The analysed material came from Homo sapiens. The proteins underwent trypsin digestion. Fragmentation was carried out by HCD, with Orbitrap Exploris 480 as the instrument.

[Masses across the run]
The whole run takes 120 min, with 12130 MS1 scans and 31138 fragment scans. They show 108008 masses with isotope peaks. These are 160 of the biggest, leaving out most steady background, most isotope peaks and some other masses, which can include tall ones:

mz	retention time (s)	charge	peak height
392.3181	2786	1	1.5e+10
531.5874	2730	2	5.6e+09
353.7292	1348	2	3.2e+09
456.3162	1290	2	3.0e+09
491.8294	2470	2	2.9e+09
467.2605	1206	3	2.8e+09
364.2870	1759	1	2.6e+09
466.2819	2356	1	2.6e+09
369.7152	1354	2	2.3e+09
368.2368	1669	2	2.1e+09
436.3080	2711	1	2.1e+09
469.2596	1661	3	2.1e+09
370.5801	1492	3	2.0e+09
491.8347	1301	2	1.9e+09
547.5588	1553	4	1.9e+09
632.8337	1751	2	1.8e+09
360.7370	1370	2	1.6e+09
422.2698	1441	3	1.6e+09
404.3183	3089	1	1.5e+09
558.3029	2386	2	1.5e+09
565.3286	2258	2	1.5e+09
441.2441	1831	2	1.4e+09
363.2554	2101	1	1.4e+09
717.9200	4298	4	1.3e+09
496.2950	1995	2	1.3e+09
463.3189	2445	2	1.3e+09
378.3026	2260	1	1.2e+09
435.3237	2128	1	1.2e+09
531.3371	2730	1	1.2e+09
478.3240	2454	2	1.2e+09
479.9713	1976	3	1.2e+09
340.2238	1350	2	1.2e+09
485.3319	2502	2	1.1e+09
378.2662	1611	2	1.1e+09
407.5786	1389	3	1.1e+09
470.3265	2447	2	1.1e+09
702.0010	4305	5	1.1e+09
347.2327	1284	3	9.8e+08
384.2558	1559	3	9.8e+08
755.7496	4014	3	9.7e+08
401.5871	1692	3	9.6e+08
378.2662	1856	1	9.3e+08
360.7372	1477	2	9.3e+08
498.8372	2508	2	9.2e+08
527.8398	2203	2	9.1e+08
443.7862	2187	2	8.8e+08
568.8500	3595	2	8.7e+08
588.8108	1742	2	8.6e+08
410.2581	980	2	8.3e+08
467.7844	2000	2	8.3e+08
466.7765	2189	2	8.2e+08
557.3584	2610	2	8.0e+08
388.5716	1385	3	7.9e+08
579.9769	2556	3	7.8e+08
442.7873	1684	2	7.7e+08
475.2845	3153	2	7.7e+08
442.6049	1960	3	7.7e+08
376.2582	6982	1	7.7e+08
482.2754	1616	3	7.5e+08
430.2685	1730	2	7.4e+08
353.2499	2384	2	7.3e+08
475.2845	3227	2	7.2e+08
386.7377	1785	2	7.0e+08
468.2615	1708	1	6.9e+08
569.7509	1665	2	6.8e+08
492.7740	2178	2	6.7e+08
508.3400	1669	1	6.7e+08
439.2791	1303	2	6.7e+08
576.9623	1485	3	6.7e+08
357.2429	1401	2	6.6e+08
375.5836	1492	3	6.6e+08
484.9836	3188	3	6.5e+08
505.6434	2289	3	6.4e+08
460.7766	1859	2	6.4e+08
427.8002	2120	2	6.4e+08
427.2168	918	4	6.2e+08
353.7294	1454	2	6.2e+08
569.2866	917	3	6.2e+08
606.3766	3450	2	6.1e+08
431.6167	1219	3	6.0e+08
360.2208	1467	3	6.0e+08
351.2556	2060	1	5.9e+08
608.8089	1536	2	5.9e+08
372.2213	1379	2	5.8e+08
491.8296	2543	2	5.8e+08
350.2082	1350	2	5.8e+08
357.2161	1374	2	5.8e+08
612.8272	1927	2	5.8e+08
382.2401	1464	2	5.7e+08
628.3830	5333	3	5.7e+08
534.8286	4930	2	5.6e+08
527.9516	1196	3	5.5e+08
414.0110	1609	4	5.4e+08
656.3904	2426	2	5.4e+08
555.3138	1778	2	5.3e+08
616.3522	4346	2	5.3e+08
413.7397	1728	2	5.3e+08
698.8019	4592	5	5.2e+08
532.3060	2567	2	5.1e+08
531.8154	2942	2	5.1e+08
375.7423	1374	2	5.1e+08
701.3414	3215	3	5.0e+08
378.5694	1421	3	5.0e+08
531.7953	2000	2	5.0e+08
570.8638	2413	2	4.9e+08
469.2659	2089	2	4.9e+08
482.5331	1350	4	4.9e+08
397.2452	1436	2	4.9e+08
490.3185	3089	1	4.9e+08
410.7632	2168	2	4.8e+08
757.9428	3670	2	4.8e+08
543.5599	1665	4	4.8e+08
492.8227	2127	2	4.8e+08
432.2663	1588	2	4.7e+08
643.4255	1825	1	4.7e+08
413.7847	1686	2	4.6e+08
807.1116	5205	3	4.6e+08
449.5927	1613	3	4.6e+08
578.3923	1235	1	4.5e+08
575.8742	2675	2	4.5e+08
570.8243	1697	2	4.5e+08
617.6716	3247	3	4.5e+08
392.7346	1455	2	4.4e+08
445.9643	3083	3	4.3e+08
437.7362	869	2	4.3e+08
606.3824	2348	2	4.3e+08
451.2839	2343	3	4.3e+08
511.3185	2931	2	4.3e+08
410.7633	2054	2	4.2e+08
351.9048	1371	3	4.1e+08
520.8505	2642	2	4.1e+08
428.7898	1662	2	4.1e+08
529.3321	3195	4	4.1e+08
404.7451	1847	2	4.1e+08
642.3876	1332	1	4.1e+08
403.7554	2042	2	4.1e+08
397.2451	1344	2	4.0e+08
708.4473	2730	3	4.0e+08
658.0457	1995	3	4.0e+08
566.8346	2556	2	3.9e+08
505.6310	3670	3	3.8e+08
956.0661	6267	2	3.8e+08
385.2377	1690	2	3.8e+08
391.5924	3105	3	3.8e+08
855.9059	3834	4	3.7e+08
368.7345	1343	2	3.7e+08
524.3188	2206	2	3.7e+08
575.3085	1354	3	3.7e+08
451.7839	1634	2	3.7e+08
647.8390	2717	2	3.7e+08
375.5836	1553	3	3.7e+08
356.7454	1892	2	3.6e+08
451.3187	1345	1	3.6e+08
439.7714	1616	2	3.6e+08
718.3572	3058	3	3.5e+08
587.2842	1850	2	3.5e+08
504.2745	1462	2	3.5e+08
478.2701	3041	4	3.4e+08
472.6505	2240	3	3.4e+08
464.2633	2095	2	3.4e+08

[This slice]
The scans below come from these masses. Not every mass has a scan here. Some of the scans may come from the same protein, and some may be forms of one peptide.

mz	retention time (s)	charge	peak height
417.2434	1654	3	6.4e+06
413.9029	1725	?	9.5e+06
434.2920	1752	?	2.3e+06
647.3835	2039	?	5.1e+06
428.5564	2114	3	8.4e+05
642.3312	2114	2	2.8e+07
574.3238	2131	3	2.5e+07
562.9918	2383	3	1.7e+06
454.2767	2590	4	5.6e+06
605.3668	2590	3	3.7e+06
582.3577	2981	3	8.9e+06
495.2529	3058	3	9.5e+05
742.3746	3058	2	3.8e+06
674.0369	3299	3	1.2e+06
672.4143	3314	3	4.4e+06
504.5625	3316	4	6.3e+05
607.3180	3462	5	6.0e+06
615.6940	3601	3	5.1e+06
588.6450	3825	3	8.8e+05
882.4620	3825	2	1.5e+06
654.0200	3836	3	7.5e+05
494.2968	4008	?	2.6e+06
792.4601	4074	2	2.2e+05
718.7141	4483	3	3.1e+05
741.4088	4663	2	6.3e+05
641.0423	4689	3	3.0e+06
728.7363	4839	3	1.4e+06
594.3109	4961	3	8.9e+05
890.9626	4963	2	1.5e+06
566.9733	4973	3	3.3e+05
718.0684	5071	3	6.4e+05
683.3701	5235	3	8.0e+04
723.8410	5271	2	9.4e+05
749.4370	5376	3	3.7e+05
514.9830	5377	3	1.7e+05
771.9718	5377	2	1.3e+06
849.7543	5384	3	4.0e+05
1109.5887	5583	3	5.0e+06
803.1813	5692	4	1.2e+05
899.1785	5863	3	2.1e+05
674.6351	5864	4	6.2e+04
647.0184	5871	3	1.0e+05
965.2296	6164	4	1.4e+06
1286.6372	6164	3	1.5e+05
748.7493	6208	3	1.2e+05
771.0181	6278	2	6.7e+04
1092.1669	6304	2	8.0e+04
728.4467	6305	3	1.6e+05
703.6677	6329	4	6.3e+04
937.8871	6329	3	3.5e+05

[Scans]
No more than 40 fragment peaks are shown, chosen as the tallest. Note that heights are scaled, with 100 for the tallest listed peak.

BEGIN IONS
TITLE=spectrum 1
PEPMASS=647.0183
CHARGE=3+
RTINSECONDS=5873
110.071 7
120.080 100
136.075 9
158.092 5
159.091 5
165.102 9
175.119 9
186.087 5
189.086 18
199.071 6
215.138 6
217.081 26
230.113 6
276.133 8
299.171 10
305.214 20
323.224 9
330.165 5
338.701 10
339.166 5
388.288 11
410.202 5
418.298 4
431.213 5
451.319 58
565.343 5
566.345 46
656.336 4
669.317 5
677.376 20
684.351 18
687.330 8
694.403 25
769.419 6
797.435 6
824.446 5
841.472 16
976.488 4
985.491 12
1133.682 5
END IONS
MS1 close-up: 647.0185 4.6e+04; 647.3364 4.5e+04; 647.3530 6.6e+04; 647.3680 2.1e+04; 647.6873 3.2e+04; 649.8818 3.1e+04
Plausible peptides:
1. SELTQQLNALFQDK(+304.21) (confidence 0.99)
Protein: Apolipoprotein A-IV (APOA4, P06727)
Annotation: 120.080 immonium F, 158.092 int(NA-CO), 186.087 int(NA), 189.086 a(2), 199.071 b(2)-H2O, 215.138 int(LT), 217.081 b(2), 230.113 int(TQ), 276.133 int(FQ), 299.171 int(LNA), 305.214 intact tag, 330.165 b(3), 338.701 y(3)-H2O²⁺, 431.213 b(4), 451.319 y(1), 566.345 y(2), 669.317 b(6)-H2O, 677.376 y(3)-NH3, 687.330 b(6), 694.403 y(3), 824.446 y(4)-NH3, 841.472 y(4), 985.491 b(9)

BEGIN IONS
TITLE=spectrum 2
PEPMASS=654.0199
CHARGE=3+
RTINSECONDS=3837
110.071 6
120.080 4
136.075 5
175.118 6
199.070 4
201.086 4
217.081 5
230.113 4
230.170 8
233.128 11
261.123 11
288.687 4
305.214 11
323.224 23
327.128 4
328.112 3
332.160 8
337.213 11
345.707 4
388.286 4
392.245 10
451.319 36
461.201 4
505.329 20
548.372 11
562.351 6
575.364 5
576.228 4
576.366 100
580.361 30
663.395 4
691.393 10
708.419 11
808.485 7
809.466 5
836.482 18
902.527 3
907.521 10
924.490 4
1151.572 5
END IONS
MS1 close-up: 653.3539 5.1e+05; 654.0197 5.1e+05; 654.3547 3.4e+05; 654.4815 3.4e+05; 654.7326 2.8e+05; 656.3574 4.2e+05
Plausible peptides:
1. (+304.21)-SLAPYAQ(+0.98)DTQEK(+304.21) (confidence 0.98)
Protein: Apolipoprotein A-IV (APOA4, P06727)
Annotation: 136.075 immonium Y, 199.070 int(DT-H2O), 201.086 int(AQ(+0.98)), 217.081 int(DT), 230.113 int(TQ), 233.128 int(PY-CO), 261.123 int(PY), 305.214 intact tag, 332.160 int(APY), 345.707 y(3)-H2O²⁺, 392.245 b(1), 451.319 y(1), 461.201 int(PYAQ(+0.98)), 505.329 b(2), 548.372 a(3), 562.351 y(2)-H2O, 576.228 int(PYAQ(+0.98)D), 576.366 b(3), 580.361 y(2), 691.393 y(3)-NH3, 708.419 y(3), 808.485 a(5), 809.466 y(4), 836.482 b(5), 907.521 b(6), 924.490 y(5)

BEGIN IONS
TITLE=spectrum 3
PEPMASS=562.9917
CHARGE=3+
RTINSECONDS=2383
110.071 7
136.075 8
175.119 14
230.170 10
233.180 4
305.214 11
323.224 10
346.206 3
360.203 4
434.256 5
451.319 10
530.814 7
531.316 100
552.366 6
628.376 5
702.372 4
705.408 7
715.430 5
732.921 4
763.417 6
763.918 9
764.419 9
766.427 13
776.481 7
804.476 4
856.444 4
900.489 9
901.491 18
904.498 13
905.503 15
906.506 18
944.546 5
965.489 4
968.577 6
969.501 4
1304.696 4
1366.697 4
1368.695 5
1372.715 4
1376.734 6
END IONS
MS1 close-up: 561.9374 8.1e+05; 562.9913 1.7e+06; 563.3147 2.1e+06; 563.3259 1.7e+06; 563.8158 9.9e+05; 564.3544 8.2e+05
Plausible peptides:
1. (+304.21)-REQ(+0.98)PGVYTK(+304.21) (confidence 0.65)
Protein: Plasma kallikrein (KLKB1, P03952), if the peptide is right
Annotation: 136.075 immonium Y, 305.214 intact tag, 360.203 b(3)²⁺, 451.319 y(1), 552.366 y(2), 702.372 b(3)-NH3, 715.430 y(3), 856.444 b(5)-NH3, 968.577 y(6)

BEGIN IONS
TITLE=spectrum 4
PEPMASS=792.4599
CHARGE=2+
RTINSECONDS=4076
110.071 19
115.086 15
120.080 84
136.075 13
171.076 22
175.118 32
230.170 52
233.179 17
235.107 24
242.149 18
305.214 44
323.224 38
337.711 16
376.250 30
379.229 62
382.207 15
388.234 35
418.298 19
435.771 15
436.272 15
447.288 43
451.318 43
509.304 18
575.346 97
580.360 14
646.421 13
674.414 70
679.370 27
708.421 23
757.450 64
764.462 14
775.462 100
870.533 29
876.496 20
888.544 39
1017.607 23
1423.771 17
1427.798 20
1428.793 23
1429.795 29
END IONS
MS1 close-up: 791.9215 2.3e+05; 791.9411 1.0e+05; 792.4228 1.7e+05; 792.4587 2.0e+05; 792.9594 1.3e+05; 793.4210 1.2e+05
Plausible peptides:
1. (+304.21)-IESLEQEK(+304.21) (confidence 0.60)
Annotation: 305.214 intact tag, 418.298 b(1), 451.318 y(1), 580.360 y(2), 708.421 y(3), 876.496 b(5)

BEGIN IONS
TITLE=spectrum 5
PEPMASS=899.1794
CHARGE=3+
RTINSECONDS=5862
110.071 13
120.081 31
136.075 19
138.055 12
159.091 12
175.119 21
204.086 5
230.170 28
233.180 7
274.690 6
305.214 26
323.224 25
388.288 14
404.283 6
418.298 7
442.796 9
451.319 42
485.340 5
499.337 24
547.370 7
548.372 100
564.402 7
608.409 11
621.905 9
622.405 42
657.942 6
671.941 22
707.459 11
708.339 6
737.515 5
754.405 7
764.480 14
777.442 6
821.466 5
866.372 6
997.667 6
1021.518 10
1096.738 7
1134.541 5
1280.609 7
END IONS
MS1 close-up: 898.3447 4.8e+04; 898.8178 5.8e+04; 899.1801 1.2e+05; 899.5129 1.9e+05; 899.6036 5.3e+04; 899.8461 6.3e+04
Plausible peptides:
1. (+304.21)-K(+304.21)FLVFVANFDENDPK(+304.21) (confidence 0.99)
Protein: Rab GDP dissociation inhibitor alpha (GDI1, P31150)
Annotation: 120.081 immonium F, 274.690 y(2)²⁺, 305.214 intact tag, 442.796 b(2)²⁺, 451.319 y(1), 499.337 b(3)²⁺, 548.372 y(2), 622.405 b(5)²⁺, 671.941 b(6)²⁺, 707.459 b(7)²⁺, 737.515 b(1), 764.480 b(8)²⁺, 777.442 y(4), 997.667 b(3), 1021.518 y(6), 1096.738 b(4)

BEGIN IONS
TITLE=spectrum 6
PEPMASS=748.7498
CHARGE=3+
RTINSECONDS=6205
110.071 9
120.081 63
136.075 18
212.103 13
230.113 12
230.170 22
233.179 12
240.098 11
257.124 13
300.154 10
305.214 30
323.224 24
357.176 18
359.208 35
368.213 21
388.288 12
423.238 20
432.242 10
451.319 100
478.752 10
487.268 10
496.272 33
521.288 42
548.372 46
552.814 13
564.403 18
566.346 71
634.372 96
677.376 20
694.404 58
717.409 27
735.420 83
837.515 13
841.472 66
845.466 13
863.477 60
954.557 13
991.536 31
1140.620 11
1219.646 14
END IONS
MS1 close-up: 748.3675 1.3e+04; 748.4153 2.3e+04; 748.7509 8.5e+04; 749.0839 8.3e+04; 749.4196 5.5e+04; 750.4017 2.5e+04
Compared with scan 1, the neutral mass is about 305.19 Da heavier. The peaks in common include scan 1's y(1), y(2), y(3) and y(4).
Plausible peptides:
1. (+304.21)-SELTQQLN(+0.98)ALFQDK(+304.21) (confidence 0.99)
Protein: Apolipoprotein A-IV (APOA4, P06727)
Annotation: 120.081 immonium F, 212.103 int(TQ-H2O), 230.113 int(TQ), 257.124 int(QQ), 300.154 int(LN(+0.98)A), 305.214 intact tag, 357.176 int(QLN(+0.98)), 451.319 y(1), 521.288 b(2), 566.346 y(2), 634.372 b(3), 677.376 y(3)-NH3, 694.404 y(3), 717.409 b(4)-H2O, 735.420 b(4), 841.472 y(4), 845.466 b(5)-H2O, 863.477 b(5), 954.557 y(5), 991.536 b(6), 1140.620 y(7), 1219.646 b(8)

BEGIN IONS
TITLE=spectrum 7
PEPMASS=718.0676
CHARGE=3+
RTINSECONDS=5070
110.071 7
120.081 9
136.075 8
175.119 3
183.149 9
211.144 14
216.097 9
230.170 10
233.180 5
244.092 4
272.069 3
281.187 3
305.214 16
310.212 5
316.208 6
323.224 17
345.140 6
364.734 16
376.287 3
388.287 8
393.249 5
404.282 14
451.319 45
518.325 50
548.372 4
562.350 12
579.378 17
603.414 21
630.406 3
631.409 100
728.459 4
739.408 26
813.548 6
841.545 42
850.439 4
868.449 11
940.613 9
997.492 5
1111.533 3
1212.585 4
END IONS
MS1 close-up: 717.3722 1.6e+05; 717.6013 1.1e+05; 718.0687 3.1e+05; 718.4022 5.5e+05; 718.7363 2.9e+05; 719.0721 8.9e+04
Plausible peptides:
1. (+304.21)-VNIPLVTNEEC(+57.02)QK(+304.21) (confidence 0.99)
Protein: Plasma kallikrein (KLKB1, P03952)
Annotation: 183.149 int(IP-CO), 211.144 int(IP), 216.097 int(TN), 244.092 int(NE), 305.214 intact tag, 310.212 int(PLV), 345.140 int(TNE), 376.287 a(1), 404.282 b(1), 451.319 y(1), 518.325 b(2), 562.350 y(2)-NH3, 579.378 y(2), 603.414 a(3), 631.409 b(3), 728.459 b(4), 739.408 y(3), 813.548 a(5), 841.545 b(5), 850.439 y(4)-H2O, 868.449 y(4), 940.613 b(6), 997.492 y(5), 1111.533 y(6), 1212.585 y(7)

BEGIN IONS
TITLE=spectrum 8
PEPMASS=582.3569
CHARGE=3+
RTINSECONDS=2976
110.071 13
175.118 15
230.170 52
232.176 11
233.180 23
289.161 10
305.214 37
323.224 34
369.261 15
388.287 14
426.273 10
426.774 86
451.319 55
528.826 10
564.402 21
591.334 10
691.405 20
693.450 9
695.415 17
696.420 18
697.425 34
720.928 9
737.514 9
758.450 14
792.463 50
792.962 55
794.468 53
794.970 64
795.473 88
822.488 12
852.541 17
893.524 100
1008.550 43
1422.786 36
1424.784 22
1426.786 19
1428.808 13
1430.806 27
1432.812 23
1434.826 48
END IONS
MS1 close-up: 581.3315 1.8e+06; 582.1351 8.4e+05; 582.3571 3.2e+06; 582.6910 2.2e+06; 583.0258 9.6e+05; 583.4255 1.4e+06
Plausible peptides:
1. (+304.21)-K(+304.21)N(+0.98)AEELK(+304.21) (confidence 0.99)
Protein: Apolipoprotein A-IV (APOA4, P06727)
Annotation: 305.214 intact tag, 369.261 b(1)²⁺, 426.774 b(2)²⁺, 451.319 y(1), 564.402 y(2), 591.334 b(5)²⁺, 693.450 y(3), 737.514 b(1), 822.488 y(4), 852.541 b(2), 893.524 y(5), 1008.550 y(6)

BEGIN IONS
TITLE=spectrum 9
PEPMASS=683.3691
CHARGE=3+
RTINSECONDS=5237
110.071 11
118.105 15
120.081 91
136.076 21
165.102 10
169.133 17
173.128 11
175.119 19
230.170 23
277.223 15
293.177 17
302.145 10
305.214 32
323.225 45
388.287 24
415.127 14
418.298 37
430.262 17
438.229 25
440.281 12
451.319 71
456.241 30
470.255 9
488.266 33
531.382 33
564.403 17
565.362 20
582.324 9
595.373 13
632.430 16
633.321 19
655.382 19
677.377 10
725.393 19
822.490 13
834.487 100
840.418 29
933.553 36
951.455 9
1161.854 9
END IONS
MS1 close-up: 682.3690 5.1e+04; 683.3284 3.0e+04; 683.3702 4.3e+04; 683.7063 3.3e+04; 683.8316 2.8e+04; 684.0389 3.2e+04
Plausible peptides:
1. (+304.21)-ILTSDVFQDC(+57.02)NK(+304.21) (confidence 0.99)
Protein: von Willebrand factor (VWF, P04275)
Annotation: 120.081 immonium F, 305.214 intact tag, 418.298 b(1), 451.319 y(1), 531.382 b(2), 565.362 y(2), 632.430 b(3), 725.393 y(3), 834.487 b(5), 840.418 y(4), 933.553 b(6), 951.455 y(5)-NH3

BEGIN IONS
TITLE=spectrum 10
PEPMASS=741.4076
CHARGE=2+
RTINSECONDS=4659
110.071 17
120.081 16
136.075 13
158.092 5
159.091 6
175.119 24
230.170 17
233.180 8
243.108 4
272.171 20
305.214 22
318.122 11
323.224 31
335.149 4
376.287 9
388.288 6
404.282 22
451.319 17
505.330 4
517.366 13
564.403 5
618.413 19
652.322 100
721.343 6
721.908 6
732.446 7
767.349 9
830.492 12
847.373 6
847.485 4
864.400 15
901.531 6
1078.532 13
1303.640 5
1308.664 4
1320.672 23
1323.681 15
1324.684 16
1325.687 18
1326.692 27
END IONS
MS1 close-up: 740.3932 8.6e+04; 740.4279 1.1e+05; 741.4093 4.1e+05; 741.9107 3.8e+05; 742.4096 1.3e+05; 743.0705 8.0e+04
Plausible peptides:
1. (+304.21)-VLTPDAFVC(+57.02)R (confidence 0.99)
Protein: Plasma kallikrein (KLKB1, P03952)
Annotation: 120.081 immonium F, 158.092 y(1)-NH3, 175.119 y(1), 305.214 intact tag, 318.122 y(2)-NH3, 335.149 y(2), 376.287 a(1), 404.282 b(1), 517.366 b(2), 618.413 b(3), 652.322 y(5), 767.349 y(6), 830.492 b(5), 847.373 y(7)-NH3, 864.400 y(7), 901.531 b(6), 1078.532 y(9)

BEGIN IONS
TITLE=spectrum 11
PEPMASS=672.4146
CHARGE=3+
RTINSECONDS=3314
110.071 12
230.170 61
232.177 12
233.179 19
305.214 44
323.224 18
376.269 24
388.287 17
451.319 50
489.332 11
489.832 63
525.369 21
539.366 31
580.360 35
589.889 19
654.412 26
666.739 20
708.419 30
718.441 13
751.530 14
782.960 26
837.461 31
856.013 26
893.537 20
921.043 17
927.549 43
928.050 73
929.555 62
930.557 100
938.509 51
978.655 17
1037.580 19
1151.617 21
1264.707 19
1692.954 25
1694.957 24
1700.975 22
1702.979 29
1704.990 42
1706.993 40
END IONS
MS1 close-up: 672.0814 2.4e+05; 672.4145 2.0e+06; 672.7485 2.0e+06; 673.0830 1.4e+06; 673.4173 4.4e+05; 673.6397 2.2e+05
Plausible peptides:
1. (+304.21)-K(+304.21)LQSLEQEK(+304.21) (confidence 0.99)
Protein: Neurabin-2 (PPP1R9B, Q96SB3)
Annotation: 305.214 intact tag, 451.319 y(1), 489.832 b(3)²⁺, 580.360 y(2), 589.889 b(5)²⁺, 654.412 b(6)²⁺, 666.739 precursor-NH3³⁺, 708.419 y(3), 718.441 b(7)²⁺, 782.960 b(8)²⁺, 837.461 y(4), 978.655 b(3), 1037.580 y(6)

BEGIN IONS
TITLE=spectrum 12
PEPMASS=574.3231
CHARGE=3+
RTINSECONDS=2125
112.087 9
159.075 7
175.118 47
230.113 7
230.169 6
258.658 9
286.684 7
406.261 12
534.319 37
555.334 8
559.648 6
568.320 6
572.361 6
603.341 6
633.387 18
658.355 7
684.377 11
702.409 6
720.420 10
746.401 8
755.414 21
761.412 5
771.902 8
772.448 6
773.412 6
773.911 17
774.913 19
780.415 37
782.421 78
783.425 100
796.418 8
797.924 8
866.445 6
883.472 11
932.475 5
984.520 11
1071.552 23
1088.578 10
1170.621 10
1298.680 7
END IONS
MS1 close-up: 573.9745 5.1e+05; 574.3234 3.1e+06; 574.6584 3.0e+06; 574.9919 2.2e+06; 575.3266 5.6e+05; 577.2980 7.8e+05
Plausible peptides:
1. (+304.21)-TQVSTQAEQLRR (confidence 0.99)
Protein: Apolipoprotein A-IV (APOA4, P06727)
Annotation: 112.087 immonium R-NH3, 175.118 y(1), 230.113 int(TQ), 286.684 y(4)²⁺, 406.261 b(1), 534.319 b(2), 555.334 y(4)-NH3, 568.320 precursor-H2O³⁺, 572.361 y(4), 633.387 b(3), 658.355 y(11)²⁺, 684.377 y(5)-NH3, 702.409 b(4)-H2O, 720.420 b(4), 755.414 y(6)-NH3, 883.472 y(7)-NH3, 984.520 y(8)-NH3, 1071.552 y(9)-NH3, 1088.578 y(9), 1170.621 y(10)-NH3, 1298.680 y(11)-NH3

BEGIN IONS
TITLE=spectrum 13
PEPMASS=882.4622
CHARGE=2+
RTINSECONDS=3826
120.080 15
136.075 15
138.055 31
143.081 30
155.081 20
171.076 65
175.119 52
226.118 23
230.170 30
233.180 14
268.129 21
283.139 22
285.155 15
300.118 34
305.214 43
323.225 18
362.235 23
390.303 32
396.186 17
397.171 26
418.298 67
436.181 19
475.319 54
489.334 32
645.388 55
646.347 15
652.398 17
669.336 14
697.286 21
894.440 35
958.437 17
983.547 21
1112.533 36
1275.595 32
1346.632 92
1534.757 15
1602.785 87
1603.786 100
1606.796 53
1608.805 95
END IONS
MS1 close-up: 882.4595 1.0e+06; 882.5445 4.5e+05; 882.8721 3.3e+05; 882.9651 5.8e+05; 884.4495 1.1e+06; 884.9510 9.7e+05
Plausible peptides:
1. (+304.21)-IAYGTQGSSGYSLR (confidence 0.90)
Protein: Plasma kallikrein (KLKB1, P03952)
Annotation: 136.075 immonium Y, 175.119 y(1), 305.214 intact tag, 390.303 a(1), 418.298 b(1), 489.334 b(2), 652.398 b(3), 1112.533 y(11), 1275.595 y(12), 1346.632 y(13)

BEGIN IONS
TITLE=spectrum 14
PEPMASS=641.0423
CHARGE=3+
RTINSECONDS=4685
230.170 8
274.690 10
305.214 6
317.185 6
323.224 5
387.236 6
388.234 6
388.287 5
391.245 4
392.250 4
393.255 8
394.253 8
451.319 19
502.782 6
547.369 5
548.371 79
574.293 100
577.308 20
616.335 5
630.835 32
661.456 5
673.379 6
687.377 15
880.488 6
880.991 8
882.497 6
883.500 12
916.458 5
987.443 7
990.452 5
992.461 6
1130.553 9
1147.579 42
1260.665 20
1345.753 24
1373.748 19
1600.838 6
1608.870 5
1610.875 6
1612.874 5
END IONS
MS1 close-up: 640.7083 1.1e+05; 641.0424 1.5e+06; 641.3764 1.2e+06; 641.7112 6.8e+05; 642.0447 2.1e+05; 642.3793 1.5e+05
Plausible peptides:
1. (+304.21)-GRDWNVDLIPK(+304.21) (confidence 0.99)
Protein: Rab GDP dissociation inhibitor alpha (GDI1, P31150) (or a close relative)
Annotation: 274.690 y(2)²⁺, 305.214 intact tag, 317.185 b(3)²⁺, 451.319 y(1), 548.371 y(2), 574.293 b(7)²⁺, 616.335 b(3)-NH3, 630.835 b(8)²⁺, 661.456 y(3), 687.377 b(9)²⁺, 916.458 b(5)-NH3, 1130.553 b(7)-NH3, 1147.579 b(7), 1260.665 b(8), 1345.753 a(9), 1373.748 b(9)

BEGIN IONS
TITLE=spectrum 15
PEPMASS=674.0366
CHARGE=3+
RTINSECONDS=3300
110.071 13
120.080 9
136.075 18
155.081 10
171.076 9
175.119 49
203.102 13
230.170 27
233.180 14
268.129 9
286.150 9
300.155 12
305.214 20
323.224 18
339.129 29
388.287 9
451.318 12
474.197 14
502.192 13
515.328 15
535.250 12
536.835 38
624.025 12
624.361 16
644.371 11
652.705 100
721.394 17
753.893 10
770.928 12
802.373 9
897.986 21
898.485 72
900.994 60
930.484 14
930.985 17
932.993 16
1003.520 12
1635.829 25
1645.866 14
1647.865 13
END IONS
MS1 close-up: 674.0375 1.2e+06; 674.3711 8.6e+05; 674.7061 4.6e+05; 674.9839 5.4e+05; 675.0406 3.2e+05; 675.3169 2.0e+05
Plausible peptides:
1. (+304.21)-SK(+304.21)EFM(+15.99)EEVIQR (confidence 0.90)
Protein: von Willebrand factor (VWF, P04275)
Annotation: 120.080 immonium F, 175.119 y(1), 286.150 y(2)-NH3, 305.214 intact tag, 515.328 y(4), 624.361 b(5)²⁺, 644.371 y(5), 652.705 precursor-CH4SO³⁺, 1003.520 y(8)-CH4SO

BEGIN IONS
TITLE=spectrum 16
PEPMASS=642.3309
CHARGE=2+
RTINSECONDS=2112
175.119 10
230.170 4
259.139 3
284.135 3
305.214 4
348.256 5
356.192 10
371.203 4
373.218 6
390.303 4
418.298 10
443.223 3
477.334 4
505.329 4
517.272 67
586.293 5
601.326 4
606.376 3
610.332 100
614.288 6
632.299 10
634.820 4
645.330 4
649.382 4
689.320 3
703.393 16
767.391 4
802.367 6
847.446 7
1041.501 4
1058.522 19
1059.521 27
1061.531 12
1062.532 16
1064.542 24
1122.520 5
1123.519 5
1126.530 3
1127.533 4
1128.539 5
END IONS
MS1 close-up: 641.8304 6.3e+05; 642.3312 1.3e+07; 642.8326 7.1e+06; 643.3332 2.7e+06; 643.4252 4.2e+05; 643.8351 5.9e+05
Plausible peptides:
1. (+304.21)-LSM(+15.99)DGSPTR (confidence 0.99)
Protein: Plasma kallikrein (KLKB1, P03952)
Annotation: 175.119 y(1), 259.139 y(5)²⁺, 305.214 intact tag, 356.192 y(3)-NH3, 373.218 y(3), 390.303 a(1), 418.298 b(1), 443.223 y(4)-NH3, 477.334 a(2), 505.329 b(2), 517.272 y(5), 610.332 precursor-CH4SO²⁺, 614.288 y(6)-H2O, 632.299 y(6), 703.393 b(4)-CH4SO, 767.391 b(4), 802.367 y(8)-CH4SO, 847.446 b(6)-CH4SO

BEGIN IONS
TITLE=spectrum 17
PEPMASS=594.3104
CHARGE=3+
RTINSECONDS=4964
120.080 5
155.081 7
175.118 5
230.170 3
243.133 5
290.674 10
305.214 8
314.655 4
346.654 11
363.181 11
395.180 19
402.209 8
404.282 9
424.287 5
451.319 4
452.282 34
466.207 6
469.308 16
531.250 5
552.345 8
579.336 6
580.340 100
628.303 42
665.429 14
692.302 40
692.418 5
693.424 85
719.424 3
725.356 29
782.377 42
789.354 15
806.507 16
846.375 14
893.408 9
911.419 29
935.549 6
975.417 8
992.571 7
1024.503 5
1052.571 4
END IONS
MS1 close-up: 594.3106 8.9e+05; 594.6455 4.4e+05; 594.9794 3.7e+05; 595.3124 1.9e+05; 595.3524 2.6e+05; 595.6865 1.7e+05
Plausible peptides:
1. (+304.21)-FQLLEGPPESM(+15.99)GR (confidence 0.99)
Protein: Rab GDP dissociation inhibitor alpha (GDI1, P31150)
Annotation: 120.080 immonium F, 155.081 int(GP), 175.118 y(1), 243.133 int(LE), 305.214 intact tag, 314.655 y(6)-CH4SO²⁺, 346.654 y(6)²⁺, 363.181 y(7)-CH4SO²⁺, 395.180 y(7)²⁺, 402.209 y(4)-CH4SO, 424.287 a(1), 452.282 b(1), 466.207 y(4), 531.250 y(5)-CH4SO, 552.345 a(2), 580.340 b(2), 628.303 y(6)-CH4SO, 665.429 a(3), 692.302 y(6), 693.424 b(3), 725.356 y(7)-CH4SO, 782.377 y(8)-CH4SO, 789.354 y(7), 806.507 b(4), 846.375 y(8), 911.419 y(9)-CH4SO, 935.549 b(5), 975.417 y(9), 992.571 b(6), 1024.503 y(10)-CH4SO

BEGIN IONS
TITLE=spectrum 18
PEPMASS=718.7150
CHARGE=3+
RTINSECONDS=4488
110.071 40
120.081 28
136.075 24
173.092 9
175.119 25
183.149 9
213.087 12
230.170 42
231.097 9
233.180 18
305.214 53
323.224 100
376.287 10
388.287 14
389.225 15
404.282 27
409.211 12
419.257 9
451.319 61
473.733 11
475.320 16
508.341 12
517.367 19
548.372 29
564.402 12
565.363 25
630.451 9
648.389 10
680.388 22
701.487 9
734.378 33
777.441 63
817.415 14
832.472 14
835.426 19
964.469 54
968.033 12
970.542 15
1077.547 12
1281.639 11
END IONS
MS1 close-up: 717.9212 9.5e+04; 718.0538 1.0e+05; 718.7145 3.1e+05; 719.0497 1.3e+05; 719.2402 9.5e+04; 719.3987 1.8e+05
Plausible peptides:
1. (+304.21)-NWETEITAQPDGGK(+304.21) (confidence 0.99)
Protein: Tetranectin (CLEC3B, P05452)
Annotation: 305.214 intact tag, 389.225 y(5)²⁺, 419.257 b(1), 451.319 y(1), 508.341 y(2), 565.363 y(3), 680.388 y(4), 734.378 b(3), 777.441 y(5), 817.415 b(4)-H2O, 835.426 b(4), 964.469 b(5), 1077.547 b(6)

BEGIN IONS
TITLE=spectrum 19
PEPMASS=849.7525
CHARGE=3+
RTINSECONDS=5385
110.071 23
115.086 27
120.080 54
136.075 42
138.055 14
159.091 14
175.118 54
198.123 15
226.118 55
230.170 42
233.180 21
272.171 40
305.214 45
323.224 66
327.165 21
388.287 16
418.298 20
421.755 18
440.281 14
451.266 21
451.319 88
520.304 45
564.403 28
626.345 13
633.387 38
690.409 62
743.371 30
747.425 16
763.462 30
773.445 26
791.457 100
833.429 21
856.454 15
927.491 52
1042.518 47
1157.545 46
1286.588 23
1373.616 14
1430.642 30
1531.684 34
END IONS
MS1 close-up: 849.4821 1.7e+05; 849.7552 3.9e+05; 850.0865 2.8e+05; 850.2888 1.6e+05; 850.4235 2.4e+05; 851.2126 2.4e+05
Plausible peptides:
1. (+304.21)-GGTLGTPQTGSEN(+0.98)DALYEYLR (confidence 0.99)
Protein: Tetranectin (CLEC3B, P05452)
Annotation: 136.075 immonium Y, 175.118 y(1), 198.123 int(PQ-CO), 226.118 int(PQ), 305.214 intact tag, 327.165 int(TPQ), 451.266 y(3), 520.304 b(3), 633.387 b(4), 690.409 b(5), 743.371 y(5), 763.462 a(6), 773.445 b(6)-H2O, 791.457 b(6), 856.454 y(6), 927.491 y(7), 1042.518 y(8), 1157.545 y(9), 1286.588 y(10), 1373.616 y(11), 1430.642 y(12), 1531.684 y(13)

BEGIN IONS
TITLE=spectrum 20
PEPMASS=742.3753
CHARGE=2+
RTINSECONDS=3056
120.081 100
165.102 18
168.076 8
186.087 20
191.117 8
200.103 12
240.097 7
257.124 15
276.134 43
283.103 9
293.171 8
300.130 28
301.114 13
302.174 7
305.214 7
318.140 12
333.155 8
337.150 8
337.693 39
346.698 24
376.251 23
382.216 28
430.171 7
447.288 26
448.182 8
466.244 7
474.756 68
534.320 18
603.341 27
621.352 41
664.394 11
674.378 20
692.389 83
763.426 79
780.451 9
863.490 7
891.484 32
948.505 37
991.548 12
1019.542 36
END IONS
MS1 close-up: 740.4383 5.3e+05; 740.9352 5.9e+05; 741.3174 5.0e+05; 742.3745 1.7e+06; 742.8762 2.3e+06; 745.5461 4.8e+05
Plausible peptides:
1. (+304.21)-AASSAAQGAFQGN (confidence 0.99)
Protein: Secretory carrier-associated membrane protein 2 (SCAMP2, O15127)
Annotation: 120.081 immonium F, 186.087 int(QG), 200.103 int(AQ), 257.124 int(AQG), 276.134 int(FQ), 300.130 y(3)-H2O, 301.114 y(3)-NH3, 305.214 intact tag, 318.140 y(3), 333.155 int(FQG), 376.251 b(1), 447.288 b(2), 448.182 y(4)-NH3, 534.320 b(3), 603.341 b(4)-H2O, 621.352 b(4), 664.394 a(5), 674.378 b(5)-H2O, 692.389 b(5), 763.426 b(6), 863.490 a(7), 891.484 b(7), 948.505 b(8), 991.548 a(9), 1019.542 b(9)

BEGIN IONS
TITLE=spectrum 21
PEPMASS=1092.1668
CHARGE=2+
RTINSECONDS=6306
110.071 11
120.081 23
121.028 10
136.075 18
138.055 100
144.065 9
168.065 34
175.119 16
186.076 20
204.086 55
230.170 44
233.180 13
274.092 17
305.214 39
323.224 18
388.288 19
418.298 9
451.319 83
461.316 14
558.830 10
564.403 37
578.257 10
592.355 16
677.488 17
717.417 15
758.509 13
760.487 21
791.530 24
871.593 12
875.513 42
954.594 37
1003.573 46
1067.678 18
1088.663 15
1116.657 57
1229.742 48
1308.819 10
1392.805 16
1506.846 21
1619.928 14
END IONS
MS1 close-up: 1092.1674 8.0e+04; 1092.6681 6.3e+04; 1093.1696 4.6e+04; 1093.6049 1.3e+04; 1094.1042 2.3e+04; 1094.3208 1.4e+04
Plausible peptides:
1. (+42.01)-ATLK(+304.21)DQLIYNLLK(+304.21) (confidence 0.99)
Protein: L-lactate dehydrogenase A chain (LDHA, P00338)
Annotation: 136.075 immonium Y, 305.214 intact tag, 451.319 y(1), 558.830 b(7)²⁺, 564.403 y(2), 677.488 y(3), 760.487 b(4), 791.530 y(4), 875.513 b(5), 954.594 y(5), 1003.573 b(6), 1067.678 y(6), 1088.663 a(7), 1116.657 b(7), 1229.742 b(8), 1308.819 y(8), 1392.805 b(9), 1506.846 b(10), 1619.928 b(11)

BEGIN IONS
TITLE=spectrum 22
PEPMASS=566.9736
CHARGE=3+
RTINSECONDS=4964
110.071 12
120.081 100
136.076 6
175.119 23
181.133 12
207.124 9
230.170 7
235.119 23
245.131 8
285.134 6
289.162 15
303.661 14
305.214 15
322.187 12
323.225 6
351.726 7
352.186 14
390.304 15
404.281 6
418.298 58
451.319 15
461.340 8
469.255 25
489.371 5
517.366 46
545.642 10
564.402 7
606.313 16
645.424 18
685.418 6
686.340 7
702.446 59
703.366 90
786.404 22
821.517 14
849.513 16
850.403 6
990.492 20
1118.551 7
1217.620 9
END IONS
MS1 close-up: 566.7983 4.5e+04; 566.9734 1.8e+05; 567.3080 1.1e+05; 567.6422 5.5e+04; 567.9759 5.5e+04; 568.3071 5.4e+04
Plausible peptides:
1. (+304.21)-LVQGFM(+15.99)PHFFR (confidence 0.99)
Protein: Plasminogen activator inhibitor 1 (SERPINE1, P05121)
Annotation: 110.071 immonium H, 120.081 immonium F, 175.119 y(1), 207.124 int(PH-CO), 235.119 int(PH), 285.134 int(HF), 303.661 y(4)²⁺, 305.214 intact tag, 322.187 y(2), 352.186 y(5)²⁺, 390.304 a(1), 418.298 b(1), 469.255 y(3), 489.371 a(2), 517.366 b(2), 545.642 precursor-CH4SO³⁺, 606.313 y(4), 645.424 b(3), 685.418 b(4)-NH3, 686.340 y(5)-NH3, 702.446 b(4), 703.366 y(5), 786.404 y(6)-CH4SO, 821.517 a(5), 849.513 b(5), 850.403 y(6), 990.492 y(8)-CH4SO, 1118.551 y(9)-CH4SO, 1217.620 y(10)-CH4SO

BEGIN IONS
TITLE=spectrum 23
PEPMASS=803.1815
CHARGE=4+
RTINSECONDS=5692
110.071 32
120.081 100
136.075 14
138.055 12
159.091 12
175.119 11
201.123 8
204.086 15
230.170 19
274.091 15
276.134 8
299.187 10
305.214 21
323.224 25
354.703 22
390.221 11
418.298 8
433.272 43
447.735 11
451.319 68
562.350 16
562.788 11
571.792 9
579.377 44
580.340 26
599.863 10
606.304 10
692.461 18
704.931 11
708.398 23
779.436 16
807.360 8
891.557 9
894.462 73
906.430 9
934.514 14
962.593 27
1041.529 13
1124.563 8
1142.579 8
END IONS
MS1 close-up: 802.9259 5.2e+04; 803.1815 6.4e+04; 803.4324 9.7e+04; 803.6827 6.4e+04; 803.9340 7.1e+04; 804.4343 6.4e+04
Plausible peptides:
1. (+304.21)-QFQADFTSLSDQEPLHVAQALQK(+304.21) (confidence 0.99)
Protein: Plasminogen activator inhibitor 1 (SERPINE1, P05121)
Annotation: 110.071 immonium H, 120.081 immonium F, 201.123 int(SL), 276.134 int(FQ), 305.214 intact tag, 433.272 b(1), 451.319 y(1), 562.350 y(2)-NH3, 579.377 y(2), 580.340 b(2), 599.863 y(8)²⁺, 692.461 y(3), 704.931 y(10)²⁺, 708.398 b(3), 779.436 b(4), 891.557 y(5), 894.462 b(5), 934.514 y(14)²⁺, 962.593 y(6), 1041.529 b(6), 1124.563 b(17)²⁺, 1142.579 b(7)

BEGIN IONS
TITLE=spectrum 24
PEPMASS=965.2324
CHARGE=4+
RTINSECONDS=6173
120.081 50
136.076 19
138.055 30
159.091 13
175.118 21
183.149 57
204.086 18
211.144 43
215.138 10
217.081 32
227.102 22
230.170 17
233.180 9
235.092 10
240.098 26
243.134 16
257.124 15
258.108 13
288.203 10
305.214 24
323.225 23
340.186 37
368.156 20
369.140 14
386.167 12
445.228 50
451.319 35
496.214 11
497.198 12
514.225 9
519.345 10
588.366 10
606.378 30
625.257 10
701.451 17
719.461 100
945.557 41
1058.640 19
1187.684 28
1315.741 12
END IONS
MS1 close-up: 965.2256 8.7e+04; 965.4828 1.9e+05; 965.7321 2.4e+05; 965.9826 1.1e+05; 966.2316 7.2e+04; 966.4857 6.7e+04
Plausible peptides:
1. (+304.21)-TLSLPELEQQQEQQQEQQQEQVQM(+15.99)LAPLES (confidence 0.90)
Protein: Apolipoprotein A-IV (APOA4, P06727)
Annotation: 217.081 y(2)-H2O, 235.092 y(2), 305.214 intact tag, 340.186 int(LPE), 368.156 int(EQQ-H2O), 386.167 int(EQQ), 445.228 y(4), 514.225 int(EQQQ), 519.345 b(2), 588.366 b(3)-H2O, 606.378 b(3), 701.451 b(4)-H2O, 719.461 b(4), 945.557 b(6), 1058.640 b(7), 1187.684 b(8), 1315.741 b(9)

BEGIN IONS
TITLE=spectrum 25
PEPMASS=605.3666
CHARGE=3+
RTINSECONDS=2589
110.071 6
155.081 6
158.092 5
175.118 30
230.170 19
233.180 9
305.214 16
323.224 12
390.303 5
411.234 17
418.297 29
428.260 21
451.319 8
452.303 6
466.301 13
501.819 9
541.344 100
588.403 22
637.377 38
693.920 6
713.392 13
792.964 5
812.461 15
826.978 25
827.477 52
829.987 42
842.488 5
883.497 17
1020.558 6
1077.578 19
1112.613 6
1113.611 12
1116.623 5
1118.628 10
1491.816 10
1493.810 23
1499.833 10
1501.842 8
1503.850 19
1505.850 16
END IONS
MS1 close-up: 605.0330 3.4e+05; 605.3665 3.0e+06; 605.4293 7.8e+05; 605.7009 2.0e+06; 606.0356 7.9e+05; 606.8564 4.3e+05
Plausible peptides:
1. (+304.21)-K(+304.21)GHAVGDIPGVR (confidence 0.99)
Protein: Small ribosomal subunit protein uS12 (RPS23, P62266)
Annotation: 110.071 immonium H, 155.081 int(PG), 158.092 y(1)-NH3, 175.118 y(1), 305.214 intact tag, 411.234 y(4)-NH3, 428.260 y(4), 466.301 b(3)²⁺, 501.819 b(4)²⁺, 541.344 y(5), 637.377 b(7)²⁺, 693.920 b(8)²⁺, 713.392 y(7), 812.461 y(8), 883.497 y(9), 1020.558 y(10), 1077.578 y(11)

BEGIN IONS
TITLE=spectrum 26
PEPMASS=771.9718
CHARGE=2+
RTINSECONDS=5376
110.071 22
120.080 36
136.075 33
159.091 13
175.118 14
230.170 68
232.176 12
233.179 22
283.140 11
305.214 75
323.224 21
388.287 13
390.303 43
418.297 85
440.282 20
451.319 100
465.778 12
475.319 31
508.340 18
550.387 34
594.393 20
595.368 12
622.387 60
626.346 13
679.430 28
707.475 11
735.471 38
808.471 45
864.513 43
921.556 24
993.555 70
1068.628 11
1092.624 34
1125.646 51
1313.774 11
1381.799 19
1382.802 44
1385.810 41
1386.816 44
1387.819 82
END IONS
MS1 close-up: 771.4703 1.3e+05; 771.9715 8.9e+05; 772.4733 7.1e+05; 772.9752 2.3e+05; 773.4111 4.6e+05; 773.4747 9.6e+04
Plausible peptides:
1. (+304.21)-IGFIEEVK(+304.21) (confidence 0.99)
Protein: Serpin B12 (SERPINB12, Q96P63)
Annotation: 120.080 immonium F, 305.214 intact tag, 390.303 a(1), 418.297 b(1), 451.319 y(1), 475.319 b(2), 550.387 y(2), 594.393 a(3), 622.387 b(3), 679.430 y(3), 707.475 a(4), 735.471 b(4), 808.471 y(4), 864.513 b(5), 921.556 y(5), 993.555 b(6), 1068.628 y(6), 1092.624 b(7), 1125.646 y(7)

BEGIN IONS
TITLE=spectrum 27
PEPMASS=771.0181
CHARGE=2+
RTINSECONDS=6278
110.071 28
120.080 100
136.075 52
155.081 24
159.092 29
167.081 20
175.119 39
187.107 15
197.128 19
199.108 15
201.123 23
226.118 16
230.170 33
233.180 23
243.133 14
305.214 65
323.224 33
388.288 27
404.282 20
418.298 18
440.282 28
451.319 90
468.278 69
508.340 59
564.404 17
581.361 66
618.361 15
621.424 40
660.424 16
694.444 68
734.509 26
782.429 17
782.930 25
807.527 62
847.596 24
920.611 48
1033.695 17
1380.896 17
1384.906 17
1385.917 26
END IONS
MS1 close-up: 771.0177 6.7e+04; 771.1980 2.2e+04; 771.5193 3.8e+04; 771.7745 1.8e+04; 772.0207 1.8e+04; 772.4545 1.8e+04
Plausible peptides:
1. (+304.21)-YIILLLGK(+304.21) (confidence 0.99)
Protein: von Willebrand factor (VWF, P04275)
Annotation: 136.075 immonium Y, 305.214 intact tag, 440.282 a(1), 451.319 y(1), 468.278 b(1), 508.340 y(2), 581.361 b(2), 621.424 y(3), 694.444 b(3), 734.509 y(4), 807.527 b(4), 847.596 y(5), 920.611 b(5), 1033.695 b(6)

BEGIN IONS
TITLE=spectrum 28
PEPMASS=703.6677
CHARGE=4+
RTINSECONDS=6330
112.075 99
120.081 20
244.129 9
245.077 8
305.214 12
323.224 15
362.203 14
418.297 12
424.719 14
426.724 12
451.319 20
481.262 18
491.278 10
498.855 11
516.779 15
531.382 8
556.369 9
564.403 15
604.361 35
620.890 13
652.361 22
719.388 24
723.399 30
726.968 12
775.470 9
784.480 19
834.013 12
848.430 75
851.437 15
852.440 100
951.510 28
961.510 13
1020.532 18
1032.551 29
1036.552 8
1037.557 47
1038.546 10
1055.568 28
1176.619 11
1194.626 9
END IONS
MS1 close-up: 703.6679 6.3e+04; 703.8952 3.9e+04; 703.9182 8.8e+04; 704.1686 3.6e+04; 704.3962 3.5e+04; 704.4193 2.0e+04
Plausible peptides:
1. (+304.21)-DLADELALVDVIEDK(+304.21)LK(+304.21) (confidence 0.98)
Protein: L-lactate dehydrogenase A chain (LDHA, P00338)
Annotation: 305.214 intact tag, 451.319 y(1), 498.855 y(3)²⁺, 556.369 y(4)²⁺, 564.403 y(2), 604.361 b(3), 620.890 y(5)²⁺, 719.388 b(4), 726.968 y(7)²⁺, 775.470 y(8)-H2O²⁺, 784.480 y(8)²⁺, 834.013 y(9)²⁺, 848.430 b(5), 961.510 b(6), 1032.551 b(7)

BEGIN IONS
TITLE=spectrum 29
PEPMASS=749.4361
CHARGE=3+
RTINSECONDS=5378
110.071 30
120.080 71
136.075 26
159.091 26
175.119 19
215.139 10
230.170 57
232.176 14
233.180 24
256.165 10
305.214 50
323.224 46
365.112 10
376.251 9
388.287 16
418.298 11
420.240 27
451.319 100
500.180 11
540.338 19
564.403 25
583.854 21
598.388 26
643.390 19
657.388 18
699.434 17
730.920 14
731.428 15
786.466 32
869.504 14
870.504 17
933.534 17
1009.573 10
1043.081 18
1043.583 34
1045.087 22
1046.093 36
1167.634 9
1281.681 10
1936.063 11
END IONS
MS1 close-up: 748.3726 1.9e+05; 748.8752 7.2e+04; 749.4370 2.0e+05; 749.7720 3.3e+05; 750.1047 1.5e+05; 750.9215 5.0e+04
Plausible peptides: unidentified

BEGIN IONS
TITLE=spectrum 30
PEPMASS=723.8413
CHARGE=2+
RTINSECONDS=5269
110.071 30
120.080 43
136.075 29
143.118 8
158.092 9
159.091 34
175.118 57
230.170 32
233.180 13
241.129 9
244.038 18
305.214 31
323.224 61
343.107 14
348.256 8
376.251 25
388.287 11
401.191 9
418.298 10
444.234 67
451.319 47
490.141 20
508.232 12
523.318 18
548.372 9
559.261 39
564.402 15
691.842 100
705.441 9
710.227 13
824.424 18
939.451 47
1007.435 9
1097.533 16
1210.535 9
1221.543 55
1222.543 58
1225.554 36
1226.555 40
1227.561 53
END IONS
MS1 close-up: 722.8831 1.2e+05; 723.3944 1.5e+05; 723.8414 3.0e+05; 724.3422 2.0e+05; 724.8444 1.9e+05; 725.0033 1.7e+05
Plausible peptides:
1. (+304.21)-AFWDDWM(+15.99)R (confidence 0.99)
Protein: Alpha-1,3-mannosyl-glycoprotein 2-beta-N-acetylglucosaminyltransferase (MGAT1, P26572)
Annotation: 120.080 immonium F, 158.092 y(1)-NH3, 159.091 immonium W, 175.118 y(1), 305.214 intact tag, 348.256 a(1), 376.251 b(1), 444.234 y(3)-CH4SO, 508.232 y(3), 523.318 b(2), 559.261 y(4)-CH4SO, 691.842 precursor-CH4SO²⁺, 824.424 b(4), 939.451 b(5), 1007.435 y(7)-CH4SO

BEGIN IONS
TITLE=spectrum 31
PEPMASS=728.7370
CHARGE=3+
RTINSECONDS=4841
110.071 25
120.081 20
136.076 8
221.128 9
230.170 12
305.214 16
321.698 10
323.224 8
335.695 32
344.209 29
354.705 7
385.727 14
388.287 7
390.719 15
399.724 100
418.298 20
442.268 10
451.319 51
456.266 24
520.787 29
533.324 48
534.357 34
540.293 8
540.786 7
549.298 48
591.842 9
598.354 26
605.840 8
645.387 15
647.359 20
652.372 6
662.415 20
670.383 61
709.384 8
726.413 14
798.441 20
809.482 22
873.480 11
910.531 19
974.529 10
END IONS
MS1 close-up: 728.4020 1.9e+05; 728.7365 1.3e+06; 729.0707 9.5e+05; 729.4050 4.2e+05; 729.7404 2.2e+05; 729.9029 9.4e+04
Plausible peptides:
1. (+304.21)-LN(+0.98)HQLEGLTFQM(+15.99)K(+304.21) (confidence 0.99)
Protein: Apolipoprotein A-IV (APOA4, P06727)
Annotation: 110.071 immonium H, 120.081 immonium F, 305.214 intact tag, 335.695 b(3)²⁺, 390.719 b(4)-H2O²⁺, 399.724 b(4)²⁺, 418.298 b(1), 451.319 y(1), 456.266 b(5)²⁺, 520.787 b(6)²⁺, 533.324 b(2), 534.357 y(2)-CH4SO, 540.293 b(7)-H2O²⁺, 540.786 b(7)-NH3²⁺, 549.298 b(7)²⁺, 598.354 y(2), 605.840 b(8)²⁺, 647.359 b(9)-H2O²⁺, 652.372 b(3)-H2O, 662.415 y(3)-CH4SO, 670.383 b(3), 709.384 y(3)-NH3, 726.413 y(3), 798.441 b(4), 809.482 y(4)-CH4SO, 873.480 y(4), 910.531 y(5)-CH4SO, 974.529 y(5)

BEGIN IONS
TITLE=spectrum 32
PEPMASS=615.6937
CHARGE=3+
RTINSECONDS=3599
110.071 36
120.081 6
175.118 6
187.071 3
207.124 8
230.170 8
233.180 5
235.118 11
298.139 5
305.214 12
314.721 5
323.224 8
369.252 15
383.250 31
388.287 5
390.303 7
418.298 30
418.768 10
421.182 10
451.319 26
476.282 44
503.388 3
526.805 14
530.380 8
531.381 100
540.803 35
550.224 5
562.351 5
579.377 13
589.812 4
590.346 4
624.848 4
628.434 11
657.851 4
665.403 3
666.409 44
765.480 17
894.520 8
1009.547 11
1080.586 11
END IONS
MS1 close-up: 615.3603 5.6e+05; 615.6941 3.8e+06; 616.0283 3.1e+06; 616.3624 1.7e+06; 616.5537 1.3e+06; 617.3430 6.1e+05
Plausible peptides:
1. (+304.21)-LLPHAN(+0.98)EVSQK(+304.21) (confidence 0.99)
Protein: Apolipoprotein A-IV (APOA4, P06727)
Annotation: 110.071 immonium H, 187.071 int(AN(+0.98)), 207.124 int(PH-CO), 235.118 int(PH), 305.214 intact tag, 383.250 b(4)²⁺, 390.303 a(1), 418.298 b(1), 418.768 b(5)²⁺, 421.182 int(PHAN(+0.98)), 451.319 y(1), 476.282 b(6)²⁺, 503.388 a(2), 531.381 b(2), 540.803 b(7)²⁺, 550.224 int(PHAN(+0.98)E), 562.351 y(2)-NH3, 579.377 y(2), 624.848 b(9)-H2O²⁺, 628.434 b(3), 657.851 y(9)²⁺, 666.409 y(3), 894.520 y(5), 1009.547 y(6)

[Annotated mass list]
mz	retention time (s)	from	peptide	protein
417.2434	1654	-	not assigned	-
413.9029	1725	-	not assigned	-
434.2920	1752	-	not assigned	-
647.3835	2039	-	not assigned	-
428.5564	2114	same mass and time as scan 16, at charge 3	(+304.21)-LSM(+15.99)DGSPTR	KLKB1
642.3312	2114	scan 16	(+304.21)-LSM(+15.99)DGSPTR	KLKB1
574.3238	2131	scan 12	(+304.21)-TQVSTQAEQLRR	APOA4
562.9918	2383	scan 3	(+304.21)-REQ(+0.98)PGVYTK(+304.21) (uncertain)	KLKB1, if the peptide is right
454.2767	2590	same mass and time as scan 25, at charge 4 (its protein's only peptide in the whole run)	(+304.21)-K(+304.21)GHAVGDIPGVR	RPS23 (rests on one peptide)
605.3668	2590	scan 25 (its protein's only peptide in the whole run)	(+304.21)-K(+304.21)GHAVGDIPGVR	RPS23 (rests on one peptide)
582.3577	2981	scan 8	(+304.21)-K(+304.21)N(+0.98)AEELK(+304.21)	APOA4
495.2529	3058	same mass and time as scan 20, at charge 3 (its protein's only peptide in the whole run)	(+304.21)-AASSAAQGAFQGN	SCAMP2 (rests on one peptide)
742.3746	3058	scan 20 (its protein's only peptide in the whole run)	(+304.21)-AASSAAQGAFQGN	SCAMP2 (rests on one peptide)
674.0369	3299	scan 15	(+304.21)-SK(+304.21)EFM(+15.99)EEVIQR	VWF
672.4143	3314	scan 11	(+304.21)-K(+304.21)LQSLEQEK(+304.21)	PPP1R9B
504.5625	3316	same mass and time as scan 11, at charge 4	(+304.21)-K(+304.21)LQSLEQEK(+304.21)	PPP1R9B
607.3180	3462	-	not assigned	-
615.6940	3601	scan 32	(+304.21)-LLPHAN(+0.98)EVSQK(+304.21)	APOA4
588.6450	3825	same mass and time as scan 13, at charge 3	(+304.21)-IAYGTQGSSGYSLR	KLKB1
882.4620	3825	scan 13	(+304.21)-IAYGTQGSSGYSLR	KLKB1
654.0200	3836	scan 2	(+304.21)-SLAPYAQ(+0.98)DTQEK(+304.21)	APOA4
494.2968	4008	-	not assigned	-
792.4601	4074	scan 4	(+304.21)-IESLEQEK(+304.21) (uncertain)	-
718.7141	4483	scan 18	(+304.21)-NWETEITAQPDGGK(+304.21)	CLEC3B
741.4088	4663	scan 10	(+304.21)-VLTPDAFVC(+57.02)R	KLKB1
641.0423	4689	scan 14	(+304.21)-GRDWNVDLIPK(+304.21)	GDI1 (or a close relative)
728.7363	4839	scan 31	(+304.21)-LN(+0.98)HQLEGLTFQM(+15.99)K(+304.21)	APOA4
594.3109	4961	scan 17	(+304.21)-FQLLEGPPESM(+15.99)GR	GDI1
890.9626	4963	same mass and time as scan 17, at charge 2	(+304.21)-FQLLEGPPESM(+15.99)GR	GDI1
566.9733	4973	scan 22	(+304.21)-LVQGFM(+15.99)PHFFR	SERPINE1
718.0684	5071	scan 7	(+304.21)-VNIPLVTNEEC(+57.02)QK(+304.21)	KLKB1
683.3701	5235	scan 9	(+304.21)-ILTSDVFQDC(+57.02)NK(+304.21)	VWF
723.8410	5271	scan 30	(+304.21)-AFWDDWM(+15.99)R	MGAT1
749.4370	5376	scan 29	not assigned	-
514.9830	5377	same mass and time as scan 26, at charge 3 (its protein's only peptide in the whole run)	(+304.21)-IGFIEEVK(+304.21)	SERPINB12 (rests on one peptide)
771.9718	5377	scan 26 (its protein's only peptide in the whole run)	(+304.21)-IGFIEEVK(+304.21)	SERPINB12 (rests on one peptide)
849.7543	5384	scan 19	(+304.21)-GGTLGTPQTGSEN(+0.98)DALYEYLR	CLEC3B
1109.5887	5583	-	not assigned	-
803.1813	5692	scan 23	(+304.21)-QFQADFTSLSDQEPLHVAQALQK(+304.21)	SERPINE1
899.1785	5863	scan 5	(+304.21)-K(+304.21)FLVFVANFDENDPK(+304.21)	GDI1
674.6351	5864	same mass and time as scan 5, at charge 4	(+304.21)-K(+304.21)FLVFVANFDENDPK(+304.21)	GDI1
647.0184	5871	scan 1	SELTQQLNALFQDK(+304.21)	APOA4
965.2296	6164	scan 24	(+304.21)-TLSLPELEQQQEQQQEQQQEQVQM(+15.99)LAPLES	APOA4
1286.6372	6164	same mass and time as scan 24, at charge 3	(+304.21)-TLSLPELEQQQEQQQEQQQEQVQM(+15.99)LAPLES	APOA4
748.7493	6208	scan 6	(+304.21)-SELTQQLN(+0.98)ALFQDK(+304.21)	APOA4
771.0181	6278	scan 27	(+304.21)-YIILLLGK(+304.21)	VWF
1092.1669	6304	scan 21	(+42.01)-ATLK(+304.21)DQLIYNLLK(+304.21)	LDHA
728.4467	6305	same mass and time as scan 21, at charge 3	(+42.01)-ATLK(+304.21)DQLIYNLLK(+304.21)	LDHA
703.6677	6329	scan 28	(+304.21)-DLADELALVDVIEDK(+304.21)LK(+304.21)	LDHA
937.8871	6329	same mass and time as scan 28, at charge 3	(+304.21)-DLADELALVDVIEDK(+304.21)LK(+304.21)	LDHA

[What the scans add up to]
- Scans 1, 2, 6, 8, 12, 24, 31 and 32: 7 peptides of Apolipoprotein A-IV (APOA4, P06727). These scans cover residues 52-65, 113-123, 144-155, 222-253 and 367-396 of its 396 residues.
- Scans 5, 14 and 17: 3 peptides of Rab GDP dissociation inhibitor alpha (GDI1, P31150). These scans cover residues 56-79 and 142-156 of its 447 residues. 1 of the peptides could also come from a close relative.
- Scans 7, 10, 13 and 16: 4 peptides of Plasma kallikrein (KLKB1, P03952). These scans cover residues 219-228, 351-373 and 538-550 of its 638 residues. Scan 3 may belong here too.
- Scans 9, 15 and 27: 3 peptides of von Willebrand factor (VWF, P04275). These scans cover residues 961-968, 1062-1073 and 1517-1527 of its 2813 residues.
- Scans 18 and 19: 2 peptides of Tetranectin (CLEC3B, P05452). These scans cover residues 102-122 and 156-169 of its 202 residues.
- Scans 21 and 28: 2 peptides of L-lactate dehydrogenase A chain (LDHA, P00338). These scans cover residues 2-14 and 43-59 of its 332 residues.
- Scans 22 and 23: 2 peptides of Plasminogen activator inhibitor 1 (SERPINE1, P05121). These scans cover residues 128-138 and 324-346 of its 402 residues.